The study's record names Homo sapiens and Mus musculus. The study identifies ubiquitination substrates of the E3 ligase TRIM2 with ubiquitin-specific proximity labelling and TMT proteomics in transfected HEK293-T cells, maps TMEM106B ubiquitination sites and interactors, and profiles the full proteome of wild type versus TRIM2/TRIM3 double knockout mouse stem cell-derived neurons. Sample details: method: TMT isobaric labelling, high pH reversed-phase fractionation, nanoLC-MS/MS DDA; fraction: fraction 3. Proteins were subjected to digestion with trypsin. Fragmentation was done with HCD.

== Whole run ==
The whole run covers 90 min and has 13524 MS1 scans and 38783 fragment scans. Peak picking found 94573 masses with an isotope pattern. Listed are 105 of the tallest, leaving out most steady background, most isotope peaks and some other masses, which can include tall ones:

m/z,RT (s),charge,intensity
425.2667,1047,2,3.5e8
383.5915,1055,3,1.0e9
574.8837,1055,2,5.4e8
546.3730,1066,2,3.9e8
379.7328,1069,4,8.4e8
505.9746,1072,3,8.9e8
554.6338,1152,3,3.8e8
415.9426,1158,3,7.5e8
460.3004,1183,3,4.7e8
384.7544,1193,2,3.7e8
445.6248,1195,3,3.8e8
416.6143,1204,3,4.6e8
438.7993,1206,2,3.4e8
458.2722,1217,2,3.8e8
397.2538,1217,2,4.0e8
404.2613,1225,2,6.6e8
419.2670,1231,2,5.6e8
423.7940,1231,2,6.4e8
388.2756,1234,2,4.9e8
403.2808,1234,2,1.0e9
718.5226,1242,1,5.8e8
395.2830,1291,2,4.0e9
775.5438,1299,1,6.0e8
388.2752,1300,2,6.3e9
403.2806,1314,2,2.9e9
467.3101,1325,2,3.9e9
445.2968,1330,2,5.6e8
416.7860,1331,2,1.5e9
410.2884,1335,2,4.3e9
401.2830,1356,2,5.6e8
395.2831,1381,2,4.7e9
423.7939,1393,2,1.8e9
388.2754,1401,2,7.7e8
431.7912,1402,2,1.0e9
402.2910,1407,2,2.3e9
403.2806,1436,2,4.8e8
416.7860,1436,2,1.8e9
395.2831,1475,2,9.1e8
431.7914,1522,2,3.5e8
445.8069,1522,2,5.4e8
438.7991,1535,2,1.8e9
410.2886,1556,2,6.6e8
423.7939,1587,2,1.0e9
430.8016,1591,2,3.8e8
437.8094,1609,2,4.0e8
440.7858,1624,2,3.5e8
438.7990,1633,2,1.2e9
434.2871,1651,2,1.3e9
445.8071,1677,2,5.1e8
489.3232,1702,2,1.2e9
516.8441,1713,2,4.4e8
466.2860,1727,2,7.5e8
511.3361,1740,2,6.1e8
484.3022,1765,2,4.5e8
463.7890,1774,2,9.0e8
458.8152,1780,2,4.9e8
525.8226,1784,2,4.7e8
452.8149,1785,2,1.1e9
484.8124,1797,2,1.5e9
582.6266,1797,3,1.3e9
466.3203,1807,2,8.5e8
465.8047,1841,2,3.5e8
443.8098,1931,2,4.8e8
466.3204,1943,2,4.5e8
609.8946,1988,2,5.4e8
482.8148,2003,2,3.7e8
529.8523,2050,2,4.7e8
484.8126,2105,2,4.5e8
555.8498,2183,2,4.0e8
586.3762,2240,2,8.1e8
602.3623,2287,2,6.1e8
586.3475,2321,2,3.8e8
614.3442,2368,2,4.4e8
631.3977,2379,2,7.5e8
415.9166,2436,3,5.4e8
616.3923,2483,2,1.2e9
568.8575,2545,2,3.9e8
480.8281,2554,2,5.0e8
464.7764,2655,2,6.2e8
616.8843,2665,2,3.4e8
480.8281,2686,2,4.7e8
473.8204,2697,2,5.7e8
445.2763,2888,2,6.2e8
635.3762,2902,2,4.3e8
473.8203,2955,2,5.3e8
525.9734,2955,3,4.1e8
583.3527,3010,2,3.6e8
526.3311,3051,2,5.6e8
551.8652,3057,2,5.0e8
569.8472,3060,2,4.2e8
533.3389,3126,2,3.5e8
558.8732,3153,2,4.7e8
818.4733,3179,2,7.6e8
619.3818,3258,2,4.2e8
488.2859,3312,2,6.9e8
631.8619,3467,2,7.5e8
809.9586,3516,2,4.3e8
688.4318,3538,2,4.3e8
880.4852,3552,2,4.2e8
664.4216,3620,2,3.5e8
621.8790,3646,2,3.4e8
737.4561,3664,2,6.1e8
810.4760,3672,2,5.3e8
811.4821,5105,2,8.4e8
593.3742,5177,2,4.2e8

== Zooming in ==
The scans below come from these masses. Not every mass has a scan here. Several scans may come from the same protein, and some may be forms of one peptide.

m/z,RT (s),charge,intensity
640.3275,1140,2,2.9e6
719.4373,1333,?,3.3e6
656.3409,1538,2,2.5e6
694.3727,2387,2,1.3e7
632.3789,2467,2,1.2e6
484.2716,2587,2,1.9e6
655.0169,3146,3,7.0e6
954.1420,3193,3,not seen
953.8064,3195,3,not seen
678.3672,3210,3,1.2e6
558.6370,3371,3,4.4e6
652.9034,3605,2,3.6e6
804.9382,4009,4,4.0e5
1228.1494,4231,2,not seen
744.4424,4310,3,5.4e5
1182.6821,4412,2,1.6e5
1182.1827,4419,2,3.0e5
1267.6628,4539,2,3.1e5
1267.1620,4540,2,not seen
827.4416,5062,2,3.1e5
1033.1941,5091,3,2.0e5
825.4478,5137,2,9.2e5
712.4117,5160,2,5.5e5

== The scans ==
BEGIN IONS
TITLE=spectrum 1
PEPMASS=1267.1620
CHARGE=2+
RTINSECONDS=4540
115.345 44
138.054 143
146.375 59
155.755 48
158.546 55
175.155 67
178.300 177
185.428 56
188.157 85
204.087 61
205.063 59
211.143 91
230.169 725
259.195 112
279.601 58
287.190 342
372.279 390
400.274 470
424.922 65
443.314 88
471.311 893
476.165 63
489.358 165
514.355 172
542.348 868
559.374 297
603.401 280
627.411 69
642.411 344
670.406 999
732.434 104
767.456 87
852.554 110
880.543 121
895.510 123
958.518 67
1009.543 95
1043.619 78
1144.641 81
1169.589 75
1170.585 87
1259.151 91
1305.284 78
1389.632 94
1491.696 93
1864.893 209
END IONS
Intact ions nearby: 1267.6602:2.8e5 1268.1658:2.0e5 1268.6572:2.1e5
Peaks accounted for:
* 489.36 = y2 +K(+229.16)I
* 603.40 = y3 +N
* 895.51 = y5 +YE
* 1009.54 = y6 +N
* 287.19 = b1 +(+229.16)-G
* 400.27 = b2 +I
* 471.31 = b3 +A
* 542.35 = b4 +A
* 670.41 = b5 +Q
* 767.46 = b6 +P
* 880.54 = b7 +L
* 1144.64 = b9 +YT
* 259.20 = a1
* 372.28 = a2
* 443.31 = a3
* 514.36 = a4
* 642.41 = a5
* 211.14 = internal PL
* 230.17 = tag ion
Possible peptides:
- (+229.16)-GIAAQPLYTGYC(+57.02)NYENK(+229.16)I - 99%
From: Beta-hexosaminidase subunit beta (Hexb, P20060)

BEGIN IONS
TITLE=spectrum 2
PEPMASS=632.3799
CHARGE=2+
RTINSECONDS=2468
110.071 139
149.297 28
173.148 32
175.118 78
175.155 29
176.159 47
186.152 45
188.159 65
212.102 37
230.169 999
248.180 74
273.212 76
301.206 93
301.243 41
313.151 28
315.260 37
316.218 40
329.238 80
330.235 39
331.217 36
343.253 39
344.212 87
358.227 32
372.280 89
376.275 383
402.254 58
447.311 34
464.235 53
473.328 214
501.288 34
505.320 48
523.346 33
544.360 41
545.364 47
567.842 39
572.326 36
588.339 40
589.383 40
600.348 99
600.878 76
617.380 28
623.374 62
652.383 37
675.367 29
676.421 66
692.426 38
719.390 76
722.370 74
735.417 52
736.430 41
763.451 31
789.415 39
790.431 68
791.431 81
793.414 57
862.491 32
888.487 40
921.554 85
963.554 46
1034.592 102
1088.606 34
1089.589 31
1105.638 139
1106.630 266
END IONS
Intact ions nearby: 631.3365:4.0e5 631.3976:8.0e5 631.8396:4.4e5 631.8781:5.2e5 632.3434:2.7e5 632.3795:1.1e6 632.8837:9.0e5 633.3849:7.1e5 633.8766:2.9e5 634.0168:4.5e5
Peaks accounted for:
* 376.28 = y1 +K(+229.16)
* 589.38 = y4 +GGV
* 676.42 = y5 +S
* 862.49 = y6 +W
* 963.55 = y7 +T
* 301.21 = b1 +(+229.16)-A
* 402.25 = b2 +T
* 588.34 = b3 +W
* 675.37 = b4 +S
* 789.42 = b6 +GG
* 888.49 = b7 +V
* 273.21 = a1
* 623.37 = precursor-18^2
* 230.17 = tag ion
Possible peptides:
- (+229.16)-ATWSGGVK(+229.16) - 99%
From: Protein Shroom3 (Shroom3, Q9QXN0)

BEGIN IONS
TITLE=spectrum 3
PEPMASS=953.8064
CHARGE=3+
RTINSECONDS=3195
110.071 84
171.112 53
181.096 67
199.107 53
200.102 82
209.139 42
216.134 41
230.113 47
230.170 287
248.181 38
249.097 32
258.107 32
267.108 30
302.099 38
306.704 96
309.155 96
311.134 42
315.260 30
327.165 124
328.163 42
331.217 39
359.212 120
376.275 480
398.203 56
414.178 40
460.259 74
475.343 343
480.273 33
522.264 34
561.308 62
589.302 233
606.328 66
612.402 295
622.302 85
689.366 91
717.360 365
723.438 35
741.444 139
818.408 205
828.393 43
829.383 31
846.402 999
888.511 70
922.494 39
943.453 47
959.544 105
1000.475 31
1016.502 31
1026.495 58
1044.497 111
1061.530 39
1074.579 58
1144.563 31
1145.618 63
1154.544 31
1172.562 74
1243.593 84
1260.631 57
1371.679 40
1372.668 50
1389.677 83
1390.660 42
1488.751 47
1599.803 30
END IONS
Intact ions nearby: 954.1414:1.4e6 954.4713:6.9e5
Peaks accounted for:
* 376.28 = y1 +K(+229.16)
* 475.34 = y2 +V
* 612.40 = y3 +H
* 306.70 = y3^2
* 741.44 = y4 +E
* 888.51 = y5 +F
* 959.54 = y6 +A
* 480.27 = y6^2
* 1074.58 = y7 +D
* 1145.62 = y8 +A
* 1260.63 = y9 +D
* 1389.68 = y10 +E
* 1488.75 = y11 +V
* 359.21 = b1 +(+229.16)-E
* 460.26 = b2 +T
* 589.30 = b3 +E
* 717.36 = b4 +Q
* 846.40 = b5 +E
* 943.45 = b6 +P
* 1044.50 = b7 +T
* 1172.56 = b8 +Q
* 1243.59 = b9 +A
* 723.44 = y4-18
* 1372.67 = y10-17
* 828.39 = b5-18
* 829.38 = b5-17
* 1026.50 = b7-18
* 1154.54 = b8-18
* 331.22 = a1
* 561.31 = a3
* 689.37 = a4
* 818.41 = a5
* 1016.50 = a7
* 1144.56 = a8
* 171.11 = internal PT-28
* 181.10 = internal PT-18
* 199.11 = internal PT
* 200.10 = internal QA
* 230.11 = internal TQ
* 249.10 = internal EH-18
* 258.11 = internal EQ
* 267.11 = internal EH
* 302.10 = internal DAD
* 309.16 = internal PTQ-18
* 327.17 = internal PTQ
* 328.16 = internal QAQ
* 398.20 = internal PTQA
* 414.18 = internal FEH
* 110.07 = Imm-H
* 230.17 = tag ion
Possible peptides:
- (+229.16)-ETEQEPTQAQVEDADAFEHVK(+229.16) - 99%
From: Midasin (Mdn1, A2ANY6)

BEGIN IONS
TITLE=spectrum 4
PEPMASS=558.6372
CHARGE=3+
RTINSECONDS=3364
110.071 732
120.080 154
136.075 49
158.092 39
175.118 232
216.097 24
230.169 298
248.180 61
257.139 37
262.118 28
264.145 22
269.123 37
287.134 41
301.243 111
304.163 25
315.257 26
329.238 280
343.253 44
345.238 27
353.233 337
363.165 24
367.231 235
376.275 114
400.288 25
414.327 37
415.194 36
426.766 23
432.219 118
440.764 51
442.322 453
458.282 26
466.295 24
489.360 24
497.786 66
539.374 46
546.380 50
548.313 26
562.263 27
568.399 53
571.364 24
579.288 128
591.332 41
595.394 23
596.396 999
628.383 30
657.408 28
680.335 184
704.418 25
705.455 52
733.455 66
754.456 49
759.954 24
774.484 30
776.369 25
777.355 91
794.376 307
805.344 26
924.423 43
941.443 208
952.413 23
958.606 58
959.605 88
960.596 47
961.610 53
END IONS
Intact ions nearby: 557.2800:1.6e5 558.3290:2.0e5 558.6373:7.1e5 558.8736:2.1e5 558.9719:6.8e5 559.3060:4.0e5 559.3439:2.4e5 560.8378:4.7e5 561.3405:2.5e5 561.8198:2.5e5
Peaks accounted for:
* 175.12 = y1 +R
* 304.16 = y2 +E
* 432.22 = y4 +GA
* 579.29 = y5 +F
* 680.34 = y6 +T
* 794.38 = y7 +N
* 941.44 = y8 +F
* 329.24 = b1 +(+229.16)-V
* 442.32 = b2 +L
* 539.37 = b3 +P
* 596.40 = b4 +G
* 733.46 = b5 +H
* 367.23 = b5^2
* 440.76 = b6^2 +F
* 497.79 = b7^2 +N
* 548.31 = b8^2 +T
* 158.09 = y1-17
* 287.13 = y2-17
* 415.19 = y4-17
* 562.26 = y5-17
* 776.37 = y7-18
* 777.36 = y7-17
* 924.42 = y8-17
* 301.24 = a1
* 414.33 = a2
* 568.40 = a4
* 705.46 = a5
* 216.10 = internal NT
* 262.12 = internal FN
* 363.17 = internal FNT
* 110.07 = Imm-H
* 120.08 = Imm-F
* 230.17 = tag ion
Possible peptides:
- (+229.16)-VLPGHFNTFGAER - 99%
From: Acyl-coenzyme A thioesterase MBLAC2 (Mblac2, Q8BL86)

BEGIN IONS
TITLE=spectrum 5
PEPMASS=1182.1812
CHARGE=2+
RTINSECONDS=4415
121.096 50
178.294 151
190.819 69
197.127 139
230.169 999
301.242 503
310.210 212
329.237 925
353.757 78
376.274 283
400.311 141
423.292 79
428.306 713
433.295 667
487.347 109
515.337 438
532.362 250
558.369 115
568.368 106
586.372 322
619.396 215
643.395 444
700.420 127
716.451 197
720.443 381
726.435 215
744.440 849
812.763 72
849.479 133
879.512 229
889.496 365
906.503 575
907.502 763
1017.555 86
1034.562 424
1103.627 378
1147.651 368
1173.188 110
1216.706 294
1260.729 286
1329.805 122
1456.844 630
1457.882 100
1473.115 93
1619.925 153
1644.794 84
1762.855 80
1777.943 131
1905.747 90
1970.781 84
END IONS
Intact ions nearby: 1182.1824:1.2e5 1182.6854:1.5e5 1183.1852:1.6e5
Peaks accounted for:
* 376.27 = y1 +K(+229.16)
* 433.30 = y2 +G
* 532.36 = y3 +V
* 619.40 = y4 +S
* 720.44 = y5 +T
* 849.48 = y6 +E
* 906.50 = y7 +G
* 1034.56 = y8 +Q
* 1147.65 = y9 +I
* 1260.73 = y10 +L
* 1456.84 = y12 +PV
* 1619.93 = y13 +Y
* 889.50 = y15^2 +GT
* 329.24 = b1 +(+229.16)-V
* 428.31 = b2 +V
* 515.34 = b3 +S
* 586.37 = b4 +A
* 643.40 = b5 +G
* 744.44 = b6 +T
* 907.50 = b7 +Y
* 1103.63 = b9 +PV
* 1216.71 = b10 +L
* 1329.81 = b11 +I
* 568.37 = b4-18
* 726.44 = b6-18
* 301.24 = a1
* 400.31 = a2
* 487.35 = a3
* 716.45 = a6
* 879.51 = a7
* 1173.19 = precursor-18^2
* 197.13 = internal PV
* 310.21 = internal PVL
* 423.29 = internal PVLI
* 230.17 = tag ion
Possible peptides:
- (+229.16)-VVSAGTYPVLIQGETSVGK(+229.16) - 99%
From: Midasin (Mdn1, A2ANY6)

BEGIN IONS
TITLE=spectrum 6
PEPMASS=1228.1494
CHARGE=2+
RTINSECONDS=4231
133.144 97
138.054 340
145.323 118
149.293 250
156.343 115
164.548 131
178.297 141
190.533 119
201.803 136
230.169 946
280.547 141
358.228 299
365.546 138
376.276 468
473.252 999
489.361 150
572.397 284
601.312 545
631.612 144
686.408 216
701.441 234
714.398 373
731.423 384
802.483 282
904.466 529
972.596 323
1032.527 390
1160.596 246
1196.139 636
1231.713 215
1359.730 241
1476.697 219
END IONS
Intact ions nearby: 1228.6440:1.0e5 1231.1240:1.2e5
Peaks accounted for:
* 376.28 = y1 +K(+229.16)
* 489.36 = y2 +L
* 358.23 = b1 +(+229.16)-Q
* 473.25 = b2 +D
* 601.31 = b3 +Q
* 714.40 = b4 +L
* 904.47 = b5 +W(+3.99)
* 1032.53 = b6 +Q
* 1160.60 = b7 +Q
* 572.40 = y3-64
* 701.44 = y4-64
* 802.48 = y5-64
* 972.60 = y7-64
* 1231.71 = y10-64
* 1196.14 = precursor-64^2
* 230.17 = tag ion
Possible peptides:
- (+229.16)-QDQLW(+3.99)QQSTAGLTEM(+15.99)LK(+229.16) - 90%
From: Midasin (Mdn1, A2ANY6)

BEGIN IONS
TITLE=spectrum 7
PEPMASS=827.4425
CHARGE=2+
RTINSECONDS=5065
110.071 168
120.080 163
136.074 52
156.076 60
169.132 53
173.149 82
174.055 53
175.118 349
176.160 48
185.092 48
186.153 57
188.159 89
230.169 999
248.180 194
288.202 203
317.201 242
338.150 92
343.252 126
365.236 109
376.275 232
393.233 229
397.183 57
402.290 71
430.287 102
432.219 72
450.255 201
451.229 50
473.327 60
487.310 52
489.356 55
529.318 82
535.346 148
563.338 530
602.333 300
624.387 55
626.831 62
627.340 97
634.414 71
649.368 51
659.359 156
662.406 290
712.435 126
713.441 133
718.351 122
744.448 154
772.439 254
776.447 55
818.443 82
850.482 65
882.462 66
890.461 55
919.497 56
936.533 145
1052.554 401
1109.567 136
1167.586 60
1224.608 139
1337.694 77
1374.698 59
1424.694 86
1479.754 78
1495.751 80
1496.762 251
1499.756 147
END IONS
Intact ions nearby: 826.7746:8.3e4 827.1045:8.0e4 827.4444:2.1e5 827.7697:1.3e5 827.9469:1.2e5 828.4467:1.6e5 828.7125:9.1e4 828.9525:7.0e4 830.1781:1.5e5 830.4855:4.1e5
Peaks accounted for:
* 175.12 = y1 +R
* 432.22 = y3 +QE
* 882.46 = y6 +FW(+3.99)I
* 1052.55 = y8 +GI
* 1167.59 = y9 +D
* 1224.61 = y10 +G
* 1337.69 = y11 +L
* 317.20 = b1 +(+229.16)-S
* 430.29 = b2 +L
* 487.31 = b3 +G
* 602.33 = b4 +D
* 659.36 = b5 +G
* 772.44 = b6 +I
* 919.50 = b7 +F
* 1109.57 = b8 +W(+3.99)
* 1479.75 = b11 +IQE
* 718.35 = y5-17
* 402.29 = a2
* 744.45 = a6
* 818.44 = precursor-18^2
* 120.08 = Imm-F
* 230.17 = tag ion
Possible peptides:
- (+229.16)-SLGDGIFW(+3.99)IQER - 90%
From: Acyl-coenzyme A thioesterase MBLAC2 (Mblac2, Q8BL86)

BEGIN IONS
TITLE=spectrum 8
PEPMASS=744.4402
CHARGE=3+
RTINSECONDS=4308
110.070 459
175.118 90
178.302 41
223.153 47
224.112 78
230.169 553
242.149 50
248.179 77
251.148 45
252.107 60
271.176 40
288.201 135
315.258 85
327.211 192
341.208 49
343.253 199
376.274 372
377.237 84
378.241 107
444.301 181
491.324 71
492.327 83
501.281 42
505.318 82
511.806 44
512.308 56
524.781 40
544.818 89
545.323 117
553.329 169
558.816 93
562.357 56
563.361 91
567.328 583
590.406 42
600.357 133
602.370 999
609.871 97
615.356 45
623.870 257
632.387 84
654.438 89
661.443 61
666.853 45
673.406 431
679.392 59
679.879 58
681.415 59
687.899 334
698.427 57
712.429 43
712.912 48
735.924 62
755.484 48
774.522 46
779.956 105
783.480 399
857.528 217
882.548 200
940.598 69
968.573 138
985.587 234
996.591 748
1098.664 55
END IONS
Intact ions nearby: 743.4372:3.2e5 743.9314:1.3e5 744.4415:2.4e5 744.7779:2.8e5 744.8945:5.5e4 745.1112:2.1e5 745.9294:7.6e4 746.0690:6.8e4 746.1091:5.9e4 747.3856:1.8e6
Peaks accounted for:
* 376.27 = y1 +K(+229.16)
* 505.32 = y2 +E
* 602.37 = y3 +P
* 673.41 = y4 +A
* 857.53 = y6 +LA
* 985.59 = y7 +Q
* 1098.66 = y8 +L
* 343.25 = b1 +(+229.16)-I
* 444.30 = b2 +T
* 654.44 = b4 +PL
* 783.48 = b5 +E
* 882.55 = b6 +V
* 996.59 = b7 +N
* 567.33 = b8^2 +H
* 623.87 = b9^2 +L
* 687.90 = b10^2 +Q
* 779.96 = b12^2 +LA
* 558.82 = b8-17^2
* 615.36 = b9-17^2
* 679.39 = b10-17^2
* 735.92 = b11-17^2
* 315.26 = a1
* 755.48 = a5
* 223.15 = internal HL-28
* 224.11 = internal NH-28
* 242.15 = internal LQ
* 251.15 = internal HL
* 252.11 = internal NH
* 110.07 = Imm-H
* 230.17 = tag ion
Possible peptides:
- (+229.16)-ITPLEVNHLQLAAPEK(+229.16) - 90%
From: Neuronal vesicle trafficking-associated protein 2 (Nsg2, P47759)

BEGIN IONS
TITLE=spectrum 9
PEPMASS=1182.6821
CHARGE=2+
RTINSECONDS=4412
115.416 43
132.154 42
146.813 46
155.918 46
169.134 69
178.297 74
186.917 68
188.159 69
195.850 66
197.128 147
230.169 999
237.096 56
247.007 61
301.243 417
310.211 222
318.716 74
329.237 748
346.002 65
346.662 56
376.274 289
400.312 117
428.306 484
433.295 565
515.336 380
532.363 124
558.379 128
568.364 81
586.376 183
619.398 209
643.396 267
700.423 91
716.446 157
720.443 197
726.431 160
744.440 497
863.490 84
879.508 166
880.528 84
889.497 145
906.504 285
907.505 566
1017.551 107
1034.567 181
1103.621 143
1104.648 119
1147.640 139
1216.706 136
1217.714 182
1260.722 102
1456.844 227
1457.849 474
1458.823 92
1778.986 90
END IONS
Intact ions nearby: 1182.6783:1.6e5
Peaks accounted for:
* 376.27 = y1 +K(+229.16)
* 433.30 = y2 +G
* 532.36 = y3 +V
* 619.40 = y4 +S
* 720.44 = y5 +T
* 906.50 = y7 +GE
* 1034.57 = y8 +Q
* 1147.64 = y9 +I
* 1260.72 = y10 +L
* 1456.84 = y12 +PV
* 889.50 = y15^2 +GTY
* 329.24 = b1 +(+229.16)-V
* 428.31 = b2 +V
* 515.34 = b3 +S
* 586.38 = b4 +A
* 643.40 = b5 +G
* 744.44 = b6 +T
* 907.51 = b7 +Y
* 1103.62 = b9 +PV
* 1216.71 = b10 +L
* 1457.85 = b12 +IQ
* 568.36 = b4-18
* 726.43 = b6-18
* 301.24 = a1
* 400.31 = a2
* 558.38 = a4
* 716.45 = a6
* 879.51 = a7
* 169.13 = internal PV-28
* 197.13 = internal PV
* 310.21 = internal PVL
* 230.17 = tag ion
* 1217.71 = b10 iso1
Possible peptides:
- (+229.16)-VVSAGTYPVLIQGETSVGK(+229.16) selected as M+1 - 99%
From: Midasin (Mdn1, A2ANY6)

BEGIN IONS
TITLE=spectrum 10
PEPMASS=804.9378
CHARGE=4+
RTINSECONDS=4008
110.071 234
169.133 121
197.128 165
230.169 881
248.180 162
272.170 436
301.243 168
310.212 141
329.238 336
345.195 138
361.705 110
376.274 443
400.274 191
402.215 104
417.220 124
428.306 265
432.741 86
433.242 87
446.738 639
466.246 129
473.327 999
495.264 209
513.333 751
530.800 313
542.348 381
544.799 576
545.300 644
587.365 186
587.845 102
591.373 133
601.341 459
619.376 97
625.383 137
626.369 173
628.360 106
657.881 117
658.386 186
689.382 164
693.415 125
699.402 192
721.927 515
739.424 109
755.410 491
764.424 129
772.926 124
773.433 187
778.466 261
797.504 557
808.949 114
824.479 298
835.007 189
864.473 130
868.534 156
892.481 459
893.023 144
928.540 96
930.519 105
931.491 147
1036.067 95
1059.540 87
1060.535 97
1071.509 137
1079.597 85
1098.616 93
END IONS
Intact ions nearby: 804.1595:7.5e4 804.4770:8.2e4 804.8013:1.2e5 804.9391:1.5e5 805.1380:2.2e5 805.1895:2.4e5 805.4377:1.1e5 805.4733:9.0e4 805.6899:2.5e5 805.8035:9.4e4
Peaks accounted for:
* 376.27 = y1 +K(+229.16)
* 513.33 = y2 +H
* 628.36 = y3 +D
* 824.48 = y5 +PV
* 591.37 = y6^2 +K(+229.16)
* 693.42 = y8^2 +GF
* 721.93 = y9^2 +G
* 778.47 = y10^2 +L
* 835.01 = y11^2 +L
* 1079.60 = y16^2
* 329.24 = b1 +(+229.16)-V
* 428.31 = b2 +V
* 542.35 = b3 +N
* 689.38 = b4 +M(+15.99)
* 931.49 = b6 +NQ
* 1059.54 = b7 +Q
* 625.38 = b4-64
* 739.42 = b5-64
* 301.24 = a1
* 619.38 = internal GGFK(+229.16)
* 110.07 = Imm-H
* 230.17 = tag ion
* 1060.54 = b7 iso1
Possible peptides:
- (+229.16)-VVNM(+15.99)NQQSDTADLLGGFK(+229.16)PVDHK(+229.16) - 99%
From: Midasin (Mdn1, A2ANY6)

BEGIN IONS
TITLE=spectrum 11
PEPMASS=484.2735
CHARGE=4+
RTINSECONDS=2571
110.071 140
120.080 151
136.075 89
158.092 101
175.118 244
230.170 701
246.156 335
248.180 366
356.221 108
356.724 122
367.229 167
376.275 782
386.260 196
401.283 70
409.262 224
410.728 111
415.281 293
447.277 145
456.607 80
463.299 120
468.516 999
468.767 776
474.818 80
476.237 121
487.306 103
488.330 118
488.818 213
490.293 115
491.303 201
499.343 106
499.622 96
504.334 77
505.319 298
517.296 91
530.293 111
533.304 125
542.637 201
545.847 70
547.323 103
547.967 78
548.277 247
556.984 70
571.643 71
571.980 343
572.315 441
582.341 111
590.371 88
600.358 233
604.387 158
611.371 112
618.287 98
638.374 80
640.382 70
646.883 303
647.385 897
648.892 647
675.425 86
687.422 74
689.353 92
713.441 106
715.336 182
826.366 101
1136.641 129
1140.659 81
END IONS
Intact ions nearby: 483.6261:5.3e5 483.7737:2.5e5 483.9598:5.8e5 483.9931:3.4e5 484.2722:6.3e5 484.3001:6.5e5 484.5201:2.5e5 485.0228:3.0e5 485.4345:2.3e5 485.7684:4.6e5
Peaks accounted for: none
Possible peptides: not identified

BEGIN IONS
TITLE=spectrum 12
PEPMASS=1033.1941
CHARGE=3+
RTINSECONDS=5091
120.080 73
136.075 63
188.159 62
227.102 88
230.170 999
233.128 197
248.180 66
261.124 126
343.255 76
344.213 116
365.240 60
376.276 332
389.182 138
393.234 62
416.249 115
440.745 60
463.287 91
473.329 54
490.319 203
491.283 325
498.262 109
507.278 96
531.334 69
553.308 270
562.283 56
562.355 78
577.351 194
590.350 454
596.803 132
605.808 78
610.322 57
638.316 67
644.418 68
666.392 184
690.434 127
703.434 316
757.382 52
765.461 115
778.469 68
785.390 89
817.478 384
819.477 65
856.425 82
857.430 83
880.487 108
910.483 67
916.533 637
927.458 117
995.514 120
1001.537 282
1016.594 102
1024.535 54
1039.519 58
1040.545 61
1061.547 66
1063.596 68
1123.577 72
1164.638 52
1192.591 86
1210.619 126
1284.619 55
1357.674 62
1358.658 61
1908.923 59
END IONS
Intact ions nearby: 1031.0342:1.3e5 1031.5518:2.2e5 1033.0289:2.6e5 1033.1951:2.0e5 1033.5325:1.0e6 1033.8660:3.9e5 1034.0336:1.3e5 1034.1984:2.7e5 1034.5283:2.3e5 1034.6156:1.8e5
Peaks accounted for:
* 376.28 = y1 +K(+229.16)
* 490.32 = y2 +N
* 577.35 = y3 +S
* 690.43 = y4 +L
* 819.48 = y5 +E
* 916.53 = y6 +P
* 1063.60 = y7 +F
* 1164.64 = y8 +T
* 416.25 = b1 +(+229.16)-W
* 553.31 = b2 +H
* 666.39 = b3 +I
* 765.46 = b4 +V
* 880.49 = b5 +D
* 440.75 = b5^2
* 995.51 = b6 +D
* 498.26 = b6^2
* 1123.58 = b7 +Q
* 605.81 = b8^2 +S
* 1357.67 = b9 +F
* 1192.59 = b8-18
* 596.80 = b8-18^2
* 389.18 = internal PYQ
* 120.08 = Imm-F
* 136.08 = Imm-Y
* 230.17 = tag ion
Possible peptides:
- (+229.16)-WHIVDDQSFPYQSTTFPELSNK(+229.16) - 99%
From: Beta-hexosaminidase subunit beta (Hexb, P20060)

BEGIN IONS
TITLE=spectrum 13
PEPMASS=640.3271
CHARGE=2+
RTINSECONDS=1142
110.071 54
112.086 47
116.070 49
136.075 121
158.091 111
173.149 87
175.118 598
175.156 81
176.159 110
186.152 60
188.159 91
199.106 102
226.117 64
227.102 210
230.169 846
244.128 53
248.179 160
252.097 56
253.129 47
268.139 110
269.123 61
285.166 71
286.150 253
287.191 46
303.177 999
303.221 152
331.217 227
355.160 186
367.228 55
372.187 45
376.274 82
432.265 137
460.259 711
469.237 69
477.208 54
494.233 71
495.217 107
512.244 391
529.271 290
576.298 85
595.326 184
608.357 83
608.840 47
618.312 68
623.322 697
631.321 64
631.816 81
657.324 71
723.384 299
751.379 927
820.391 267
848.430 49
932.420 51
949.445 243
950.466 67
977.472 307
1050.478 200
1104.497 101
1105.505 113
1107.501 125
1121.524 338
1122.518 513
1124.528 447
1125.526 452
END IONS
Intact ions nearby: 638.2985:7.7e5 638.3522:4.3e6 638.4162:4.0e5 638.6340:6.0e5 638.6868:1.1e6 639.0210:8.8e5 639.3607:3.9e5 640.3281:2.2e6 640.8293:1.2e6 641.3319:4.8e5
Peaks accounted for:
* 175.12 = y1 +R
* 303.18 = y2 +Q
* 529.27 = y4 +PE
* 657.32 = y5 +Q
* 820.39 = y6 +Y
* 331.22 = b1 +(+229.16)-T
* 460.26 = b2 +E
* 623.32 = b3 +Y
* 751.38 = b4 +Q
* 848.43 = b5 +P
* 977.47 = b6 +E
* 158.09 = y1-17
* 285.17 = y2-18
* 286.15 = y2-17
* 512.24 = y4-17
* 303.22 = a1
* 432.27 = a2
* 595.33 = a3
* 723.38 = a4
* 631.32 = precursor-18^2
* 631.82 = precursor-17^2
* 199.11 = internal PE-28
* 226.12 = internal QP
* 227.10 = internal PE
* 355.16 = internal QPE
* 112.09 = Imm-R-17
* 136.08 = Imm-Y
* 230.17 = tag ion
Possible peptides:
- (+229.16)-TEYQPEQR - 99%
From: Neuronal vesicle trafficking-associated protein 2 (Nsg2, P47759)

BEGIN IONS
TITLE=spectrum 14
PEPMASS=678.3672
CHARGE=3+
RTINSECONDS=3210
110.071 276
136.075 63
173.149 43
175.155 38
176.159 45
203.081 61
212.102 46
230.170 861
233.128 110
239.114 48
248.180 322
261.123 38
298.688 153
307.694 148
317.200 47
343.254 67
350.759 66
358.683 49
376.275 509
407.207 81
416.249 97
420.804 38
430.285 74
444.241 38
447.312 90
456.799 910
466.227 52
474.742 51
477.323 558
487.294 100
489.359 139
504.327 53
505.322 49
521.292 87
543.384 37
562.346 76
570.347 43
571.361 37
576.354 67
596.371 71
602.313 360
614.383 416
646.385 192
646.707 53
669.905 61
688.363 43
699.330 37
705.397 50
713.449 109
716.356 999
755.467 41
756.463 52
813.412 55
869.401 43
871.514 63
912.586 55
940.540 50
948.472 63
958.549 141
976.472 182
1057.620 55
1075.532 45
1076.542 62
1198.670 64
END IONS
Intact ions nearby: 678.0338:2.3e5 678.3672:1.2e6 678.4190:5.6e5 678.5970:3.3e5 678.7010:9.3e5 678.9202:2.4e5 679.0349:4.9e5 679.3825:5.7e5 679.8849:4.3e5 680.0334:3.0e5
Peaks accounted for:
* 376.28 = y1 +K(+229.16)
* 477.32 = y2 +T
* 614.38 = y3 +H
* 307.69 = y3^2
* 713.45 = y4 +V
* 871.51 = y6 +GT
* 958.55 = y7 +S
* 1057.62 = y8 +V
* 416.25 = b1 +(+229.16)-W
* 602.31 = b3 +AD
* 716.36 = b4 +N
* 813.41 = b5 +P
* 976.47 = b6 +Y
* 1075.53 = b7 +V
* 596.37 = y3-18
* 298.69 = y3-18^2
* 940.54 = y7-18
* 699.33 = b4-17
* 688.36 = a4
* 948.47 = a6
* 212.10 = internal NP
* 233.13 = internal PY-28
* 239.11 = internal HT
* 261.12 = internal PY
* 110.07 = Imm-H
* 136.08 = Imm-Y
* 230.17 = tag ion
Possible peptides:
- (+229.16)-WADNPYVSGTVHTK(+229.16) - 99%
From: VPS10 domain-containing receptor SorCS2 (Sorcs2, Q9EPR5)

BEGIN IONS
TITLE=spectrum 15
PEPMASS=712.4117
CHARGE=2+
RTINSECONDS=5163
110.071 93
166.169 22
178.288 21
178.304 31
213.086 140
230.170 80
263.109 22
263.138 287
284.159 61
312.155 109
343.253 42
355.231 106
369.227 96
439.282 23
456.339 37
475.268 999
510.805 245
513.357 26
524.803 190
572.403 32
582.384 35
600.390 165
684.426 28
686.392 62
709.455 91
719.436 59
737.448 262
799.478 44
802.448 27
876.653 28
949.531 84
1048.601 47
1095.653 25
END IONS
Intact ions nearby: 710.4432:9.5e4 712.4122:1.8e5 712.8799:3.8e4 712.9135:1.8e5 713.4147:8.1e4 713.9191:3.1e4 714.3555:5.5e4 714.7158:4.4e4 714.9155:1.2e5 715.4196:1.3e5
Peaks accounted for:
* 263.14 = y2 +PF
* 343.25 = b1 +(+229.16)-L
* 456.34 = b2 +I
* 513.36 = b3 +G
* 600.39 = b4 +S
* 737.45 = b5 +H
* 369.23 = b5^2
* 949.53 = b7 +PD
* 475.27 = b7^2
* 1048.60 = b8 +V
* 524.80 = b8^2
* 582.38 = b4-18
* 719.44 = b5-18
* 709.46 = a5
* 213.09 = internal PD
* 312.16 = internal PDV
* 110.07 = Imm-H
* 230.17 = tag ion
Possible peptides:
- (+229.16)-LIGSHPDVLPF - 99%
From: Midasin (Mdn1, A2ANY6)

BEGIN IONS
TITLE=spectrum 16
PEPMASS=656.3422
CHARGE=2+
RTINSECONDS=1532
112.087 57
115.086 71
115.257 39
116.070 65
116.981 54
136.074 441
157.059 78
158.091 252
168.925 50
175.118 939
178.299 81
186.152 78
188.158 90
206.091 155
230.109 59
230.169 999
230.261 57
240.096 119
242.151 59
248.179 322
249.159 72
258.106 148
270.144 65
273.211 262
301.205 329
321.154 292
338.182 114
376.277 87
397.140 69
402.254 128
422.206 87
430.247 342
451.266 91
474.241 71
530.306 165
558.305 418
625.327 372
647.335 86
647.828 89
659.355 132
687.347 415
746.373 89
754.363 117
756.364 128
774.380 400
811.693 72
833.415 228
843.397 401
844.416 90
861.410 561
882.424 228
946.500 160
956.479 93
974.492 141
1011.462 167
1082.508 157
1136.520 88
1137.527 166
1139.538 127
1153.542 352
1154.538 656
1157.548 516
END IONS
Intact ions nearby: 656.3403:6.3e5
Peaks accounted for:
* 175.12 = y1 +R
* 338.18 = y2 +Y
* 451.27 = y3 +L
* 625.33 = y5 +SS
* 754.36 = y6 +E
* 882.42 = y7 +Q
* 1011.46 = y8 +E
* 301.21 = b1 +(+229.16)-A
* 430.25 = b2 +E
* 558.31 = b3 +Q
* 687.35 = b4 +E
* 774.38 = b5 +S
* 861.41 = b6 +S
* 974.49 = b7 +L
* 158.09 = y1-17
* 321.15 = y2-17
* 756.36 = b5-18
* 843.40 = b6-18
* 956.48 = b7-18
* 273.21 = a1
* 402.25 = a2
* 530.31 = a3
* 659.36 = a4
* 833.42 = a6
* 946.50 = a7
* 647.34 = precursor-18^2
* 647.83 = precursor-17^2
* 240.10 = internal EQ-18
* 258.11 = internal EQ
* 112.09 = Imm-R-17
* 136.07 = Imm-Y
* 230.17 = tag ion
Possible peptides:
- (+229.16)-AEQESSLYR - 99%
From: Midasin (Mdn1, A2ANY6)

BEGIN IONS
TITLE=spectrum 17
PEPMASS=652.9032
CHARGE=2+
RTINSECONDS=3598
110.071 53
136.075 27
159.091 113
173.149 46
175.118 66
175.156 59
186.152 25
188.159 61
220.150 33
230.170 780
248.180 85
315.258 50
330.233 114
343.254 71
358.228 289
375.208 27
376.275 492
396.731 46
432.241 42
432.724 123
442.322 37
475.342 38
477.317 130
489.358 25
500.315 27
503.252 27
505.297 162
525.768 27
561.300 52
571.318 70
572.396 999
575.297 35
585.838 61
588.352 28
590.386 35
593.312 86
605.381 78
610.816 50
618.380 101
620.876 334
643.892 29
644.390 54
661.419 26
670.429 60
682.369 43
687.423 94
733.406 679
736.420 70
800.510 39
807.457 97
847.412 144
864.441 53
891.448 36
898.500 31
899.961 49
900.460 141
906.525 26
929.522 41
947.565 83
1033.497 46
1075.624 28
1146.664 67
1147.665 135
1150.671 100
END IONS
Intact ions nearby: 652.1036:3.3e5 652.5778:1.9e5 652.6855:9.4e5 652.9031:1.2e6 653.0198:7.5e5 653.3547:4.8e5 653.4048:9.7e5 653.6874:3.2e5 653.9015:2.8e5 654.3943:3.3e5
Peaks accounted for:
* 376.28 = y1 +K(+229.16)
* 475.34 = y2 +V
* 572.40 = y3 +P
* 687.42 = y4 +D
* 800.51 = y5 +L
* 358.23 = b1 +(+229.16)-Q
* 505.30 = b2 +F
* 618.38 = b3 +L
* 733.41 = b4 +D
* 929.52 = b6 +PV
* 330.23 = a1
* 590.39 = a3
* 643.89 = precursor-18^2
* 644.39 = precursor-17^2
* 230.17 = tag ion
Possible peptides:
- (+229.16)-QFLDPVK(+229.16) - 99%
From: Midasin (Mdn1, A2ANY6)

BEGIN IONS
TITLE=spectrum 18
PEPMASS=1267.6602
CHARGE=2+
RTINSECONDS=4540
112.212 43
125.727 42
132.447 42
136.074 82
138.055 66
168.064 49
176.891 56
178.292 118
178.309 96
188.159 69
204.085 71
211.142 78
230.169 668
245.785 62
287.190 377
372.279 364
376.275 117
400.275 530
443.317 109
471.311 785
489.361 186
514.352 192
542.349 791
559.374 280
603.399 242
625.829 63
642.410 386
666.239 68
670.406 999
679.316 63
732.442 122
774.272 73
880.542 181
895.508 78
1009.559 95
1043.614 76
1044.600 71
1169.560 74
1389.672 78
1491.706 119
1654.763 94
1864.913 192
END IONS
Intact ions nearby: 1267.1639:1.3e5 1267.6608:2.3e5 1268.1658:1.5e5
Peaks accounted for:
* 489.36 = y2 +K(+229.16)I
* 603.40 = y3 +N
* 732.44 = y4 +E
* 895.51 = y5 +Y
* 1009.56 = y6 +N
* 1389.67 = y9 +GYC(+57.02)
* 287.19 = b1 +(+229.16)-G
* 400.28 = b2 +I
* 471.31 = b3 +A
* 542.35 = b4 +A
* 670.41 = b5 +Q
* 880.54 = b7 +PL
* 1043.61 = b8 +Y
* 372.28 = a2
* 443.32 = a3
* 514.35 = a4
* 642.41 = a5
* 211.14 = internal PL
* 136.07 = Imm-Y
* 230.17 = tag ion
Possible peptides:
- (+229.16)-GIAAQPLYTGYC(+57.02)NYENK(+229.16)I selected as M+1 - 65%
- (+229.16)-GIAAQPLYTGYC(+57.02)N(+0.98)YENK(+229.16)I - 35%
From: Beta-hexosaminidase subunit beta (Hexb, P20060)

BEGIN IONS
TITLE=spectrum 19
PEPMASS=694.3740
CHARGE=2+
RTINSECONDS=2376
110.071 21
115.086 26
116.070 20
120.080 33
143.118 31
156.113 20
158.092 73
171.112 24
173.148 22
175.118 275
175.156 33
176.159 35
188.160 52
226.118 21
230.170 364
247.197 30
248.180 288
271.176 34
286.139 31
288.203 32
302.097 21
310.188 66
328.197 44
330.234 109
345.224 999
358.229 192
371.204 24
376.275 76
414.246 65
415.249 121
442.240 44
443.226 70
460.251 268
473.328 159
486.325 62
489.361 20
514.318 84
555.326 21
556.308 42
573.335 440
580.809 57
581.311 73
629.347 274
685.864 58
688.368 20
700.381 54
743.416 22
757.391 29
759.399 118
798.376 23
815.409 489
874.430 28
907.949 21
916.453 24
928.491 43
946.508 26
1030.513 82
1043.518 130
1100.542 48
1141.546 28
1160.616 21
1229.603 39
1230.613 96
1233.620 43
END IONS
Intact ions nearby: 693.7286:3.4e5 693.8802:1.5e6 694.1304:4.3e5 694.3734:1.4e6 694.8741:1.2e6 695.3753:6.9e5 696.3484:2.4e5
Peaks accounted for:
* 175.12 = y1 +R
* 288.20 = y2 +L
* 345.22 = y3 +G
* 460.25 = y4 +N(+0.98)
* 573.34 = y5 +I
* 688.37 = y6 +D
* 759.40 = y7 +A
* 874.43 = y8 +D
* 1030.51 = y10 +GV
* 358.23 = b1 +(+229.16)-Q
* 415.25 = b2 +G
* 514.32 = b3 +V
* 629.35 = b4 +D
* 700.38 = b5 +A
* 815.41 = b6 +D
* 928.49 = b7 +I
* 1043.52 = b8 +N(+0.98)
* 1100.54 = b9 +G
* 158.09 = y1-17
* 271.18 = y2-17
* 328.20 = y3-17
* 442.24 = y4-18
* 443.23 = y4-17
* 556.31 = y5-17
* 798.38 = b6-17
* 330.23 = a1
* 486.33 = a3
* 685.86 = precursor-17^2
* 143.12 = internal GL-28
* 171.11 = internal GL
* 286.14 = internal VDA
* 302.10 = internal DAD
* 230.17 = tag ion
Possible peptides:
- (+229.16)-QGVDADIN(+0.98)GLR - 99%
From: Keratin, type I cytoskeletal 9 (KRT9, P35527, Homo sapiens) (or a close relative), a common contaminant

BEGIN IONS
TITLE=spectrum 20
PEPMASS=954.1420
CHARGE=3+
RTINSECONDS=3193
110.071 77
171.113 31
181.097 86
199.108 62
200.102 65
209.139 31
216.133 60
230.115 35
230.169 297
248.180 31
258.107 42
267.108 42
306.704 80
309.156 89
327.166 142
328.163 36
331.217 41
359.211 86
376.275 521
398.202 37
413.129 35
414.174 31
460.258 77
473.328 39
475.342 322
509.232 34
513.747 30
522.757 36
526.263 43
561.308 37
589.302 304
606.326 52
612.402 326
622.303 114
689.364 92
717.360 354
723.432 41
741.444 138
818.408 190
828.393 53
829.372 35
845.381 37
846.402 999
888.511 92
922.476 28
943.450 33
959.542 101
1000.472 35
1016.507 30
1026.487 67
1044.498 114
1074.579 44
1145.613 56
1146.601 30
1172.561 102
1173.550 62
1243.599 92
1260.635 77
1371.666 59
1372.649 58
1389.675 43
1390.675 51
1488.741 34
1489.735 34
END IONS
Peaks accounted for:
* 376.28 = y1 +K(+229.16)
* 475.34 = y2 +V
* 612.40 = y3 +H
* 306.70 = y3^2
* 741.44 = y4 +E
* 888.51 = y5 +F
* 959.54 = y6 +A
* 1074.58 = y7 +D
* 1145.61 = y8 +A
* 1260.64 = y9 +D
* 1389.68 = y10 +E
* 1488.74 = y11 +V
* 359.21 = b1 +(+229.16)-E
* 460.26 = b2 +T
* 589.30 = b3 +E
* 717.36 = b4 +Q
* 846.40 = b5 +E
* 943.45 = b6 +P
* 1044.50 = b7 +T
* 1172.56 = b8 +Q
* 1243.60 = b9 +A
* 1371.67 = b10 +Q
* 723.43 = y4-18
* 622.30 = y9-17^2
* 1372.65 = y10-17
* 828.39 = b5-18
* 829.37 = b5-17
* 1026.49 = b7-18
* 331.22 = a1
* 561.31 = a3
* 689.36 = a4
* 818.41 = a5
* 1016.51 = a7
* 171.11 = internal PT-28
* 181.10 = internal PT-18
* 199.11 = internal PT
* 200.10 = internal QA
* 230.12 = internal TQ
* 258.11 = internal EQ
* 267.11 = internal EH
* 309.16 = internal PTQ-18
* 327.17 = internal PTQ
* 328.16 = internal QAQ
* 398.20 = internal PTQA
* 414.17 = internal FEH
* 526.26 = internal PTQAQ
* 110.07 = Imm-H
* 230.17 = tag ion
* 1390.68 = y10 iso1
* 1489.74 = y11 iso1
Possible peptides:
- (+229.16)-ETEQEPTQAQVEDADAFEHVK(+229.16) selected as M+1 - 99%
From: Midasin (Mdn1, A2ANY6)

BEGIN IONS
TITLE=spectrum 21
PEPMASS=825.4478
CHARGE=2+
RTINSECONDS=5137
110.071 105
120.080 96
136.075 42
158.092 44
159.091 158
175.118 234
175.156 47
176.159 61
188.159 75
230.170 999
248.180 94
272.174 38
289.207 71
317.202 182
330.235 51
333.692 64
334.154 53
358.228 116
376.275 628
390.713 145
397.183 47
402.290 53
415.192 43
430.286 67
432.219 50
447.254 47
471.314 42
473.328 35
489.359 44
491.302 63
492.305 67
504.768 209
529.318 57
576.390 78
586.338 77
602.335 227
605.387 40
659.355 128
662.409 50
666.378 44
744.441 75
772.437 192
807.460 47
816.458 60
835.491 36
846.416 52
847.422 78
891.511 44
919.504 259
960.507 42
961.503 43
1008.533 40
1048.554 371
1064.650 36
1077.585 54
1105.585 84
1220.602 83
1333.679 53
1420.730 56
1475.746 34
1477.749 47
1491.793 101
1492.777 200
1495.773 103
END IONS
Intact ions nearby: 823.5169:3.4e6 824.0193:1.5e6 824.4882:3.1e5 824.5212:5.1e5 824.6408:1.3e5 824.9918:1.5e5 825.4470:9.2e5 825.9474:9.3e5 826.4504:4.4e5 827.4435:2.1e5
Against scan 7, the neutral mass is about 3.99 Da lighter. Shared peaks include scan 7's b1, b2, b4, b5, b6, b7, y1 and y3. Moved by the same mass: scan 7's b8 to 1105.59, y8 to 1048.55, y10 to 1220.60, y11 to 1333.68.
Peaks accounted for:
* 175.12 = y1 +R
* 432.22 = y3 +QE
* 1048.55 = y8
* 1220.60 = y10 +GD
* 1333.68 = y11 +L
* 317.20 = b1 +(+229.16)-S
* 430.29 = b2 +L
* 602.34 = b4 +GD
* 659.36 = b5 +G
* 772.44 = b6 +I
* 919.50 = b7 +F
* 1105.59 = b8 +W
* 158.09 = y1-17
* 415.19 = y3-17
* 289.21 = a1
* 402.29 = a2
* 744.44 = a6
* 891.51 = a7
* 1077.59 = a8
* 120.08 = Imm-F
* 159.09 = Imm-W
* 230.17 = tag ion
Possible peptides:
- (+229.16)-SLGDGIFWIQER - 99%
From: Acyl-coenzyme A thioesterase MBLAC2 (Mblac2, Q8BL86)

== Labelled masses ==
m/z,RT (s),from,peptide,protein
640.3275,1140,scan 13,(+229.16)-TEYQPEQR,Nsg2
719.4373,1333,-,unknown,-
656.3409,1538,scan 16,(+229.16)-AEQESSLYR,Mdn1
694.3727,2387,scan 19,(+229.16)-QGVDADIN(+0.98)GLR,"KRT9 of Homo sapiens (or a close relative), a contaminant"
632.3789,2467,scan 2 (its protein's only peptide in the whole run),(+229.16)-ATWSGGVK(+229.16),Shroom3 (rests on one peptide)
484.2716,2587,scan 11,unknown,-
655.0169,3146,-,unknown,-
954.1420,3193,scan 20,(+229.16)-ETEQEPTQAQVEDADAFEHVK(+229.16) selected as M+1,Mdn1
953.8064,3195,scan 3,(+229.16)-ETEQEPTQAQVEDADAFEHVK(+229.16),Mdn1
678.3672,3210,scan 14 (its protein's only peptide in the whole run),(+229.16)-WADNPYVSGTVHTK(+229.16),Sorcs2 (rests on one peptide)
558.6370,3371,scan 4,(+229.16)-VLPGHFNTFGAER,Mblac2
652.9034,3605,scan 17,(+229.16)-QFLDPVK(+229.16),Mdn1
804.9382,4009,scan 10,(+229.16)-VVNM(+15.99)NQQSDTADLLGGFK(+229.16)PVDHK(+229.16),Mdn1
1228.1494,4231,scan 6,(+229.16)-QDQLW(+3.99)QQSTAGLTEM(+15.99)LK(+229.16),Mdn1
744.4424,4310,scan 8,(+229.16)-ITPLEVNHLQLAAPEK(+229.16),Nsg2
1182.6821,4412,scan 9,(+229.16)-VVSAGTYPVLIQGETSVGK(+229.16) selected as M+1,Mdn1
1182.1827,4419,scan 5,(+229.16)-VVSAGTYPVLIQGETSVGK(+229.16),Mdn1
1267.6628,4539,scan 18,(+229.16)-GIAAQPLYTGYC(+57.02)NYENK(+229.16)I selected as M+1 (uncertain),Hexb
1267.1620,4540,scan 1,(+229.16)-GIAAQPLYTGYC(+57.02)NYENK(+229.16)I,Hexb
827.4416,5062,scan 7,(+229.16)-SLGDGIFW(+3.99)IQER,Mblac2
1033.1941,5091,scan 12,(+229.16)-WHIVDDQSFPYQSTTFPELSNK(+229.16),Hexb
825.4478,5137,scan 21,(+229.16)-SLGDGIFWIQER,Mblac2
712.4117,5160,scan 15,(+229.16)-LIGSHPDVLPF,Mdn1

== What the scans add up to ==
- Scans 1, 12 and 18: 2 peptides of Beta-hexosaminidase subunit beta (Hexb, P20060). These scans cover residues 215-236 and 519-536 of its 536 residues.
- Scans 3, 5, 6, 9, 10, 15, 16, 17 and 20: 7 peptides of Midasin (Mdn1, A2ANY6). These scans cover residues 101-111, 697-719, 1068-1086, 3537-3545, 3913-3919, 4366-4382 and 5126-5146 of its 5589 residues.
- Scans 4, 7 and 21: 2 peptides of Acyl-coenzyme A thioesterase MBLAC2 (Mblac2, Q8BL86). These scans cover residues 11-22 and 227-239 of its 279 residues.
- Scans 8 and 13: 2 peptides of Neuronal vesicle trafficking-associated protein 2 (Nsg2, P47759). These scans cover residues 28-43 and 50-57 of its 171 residues.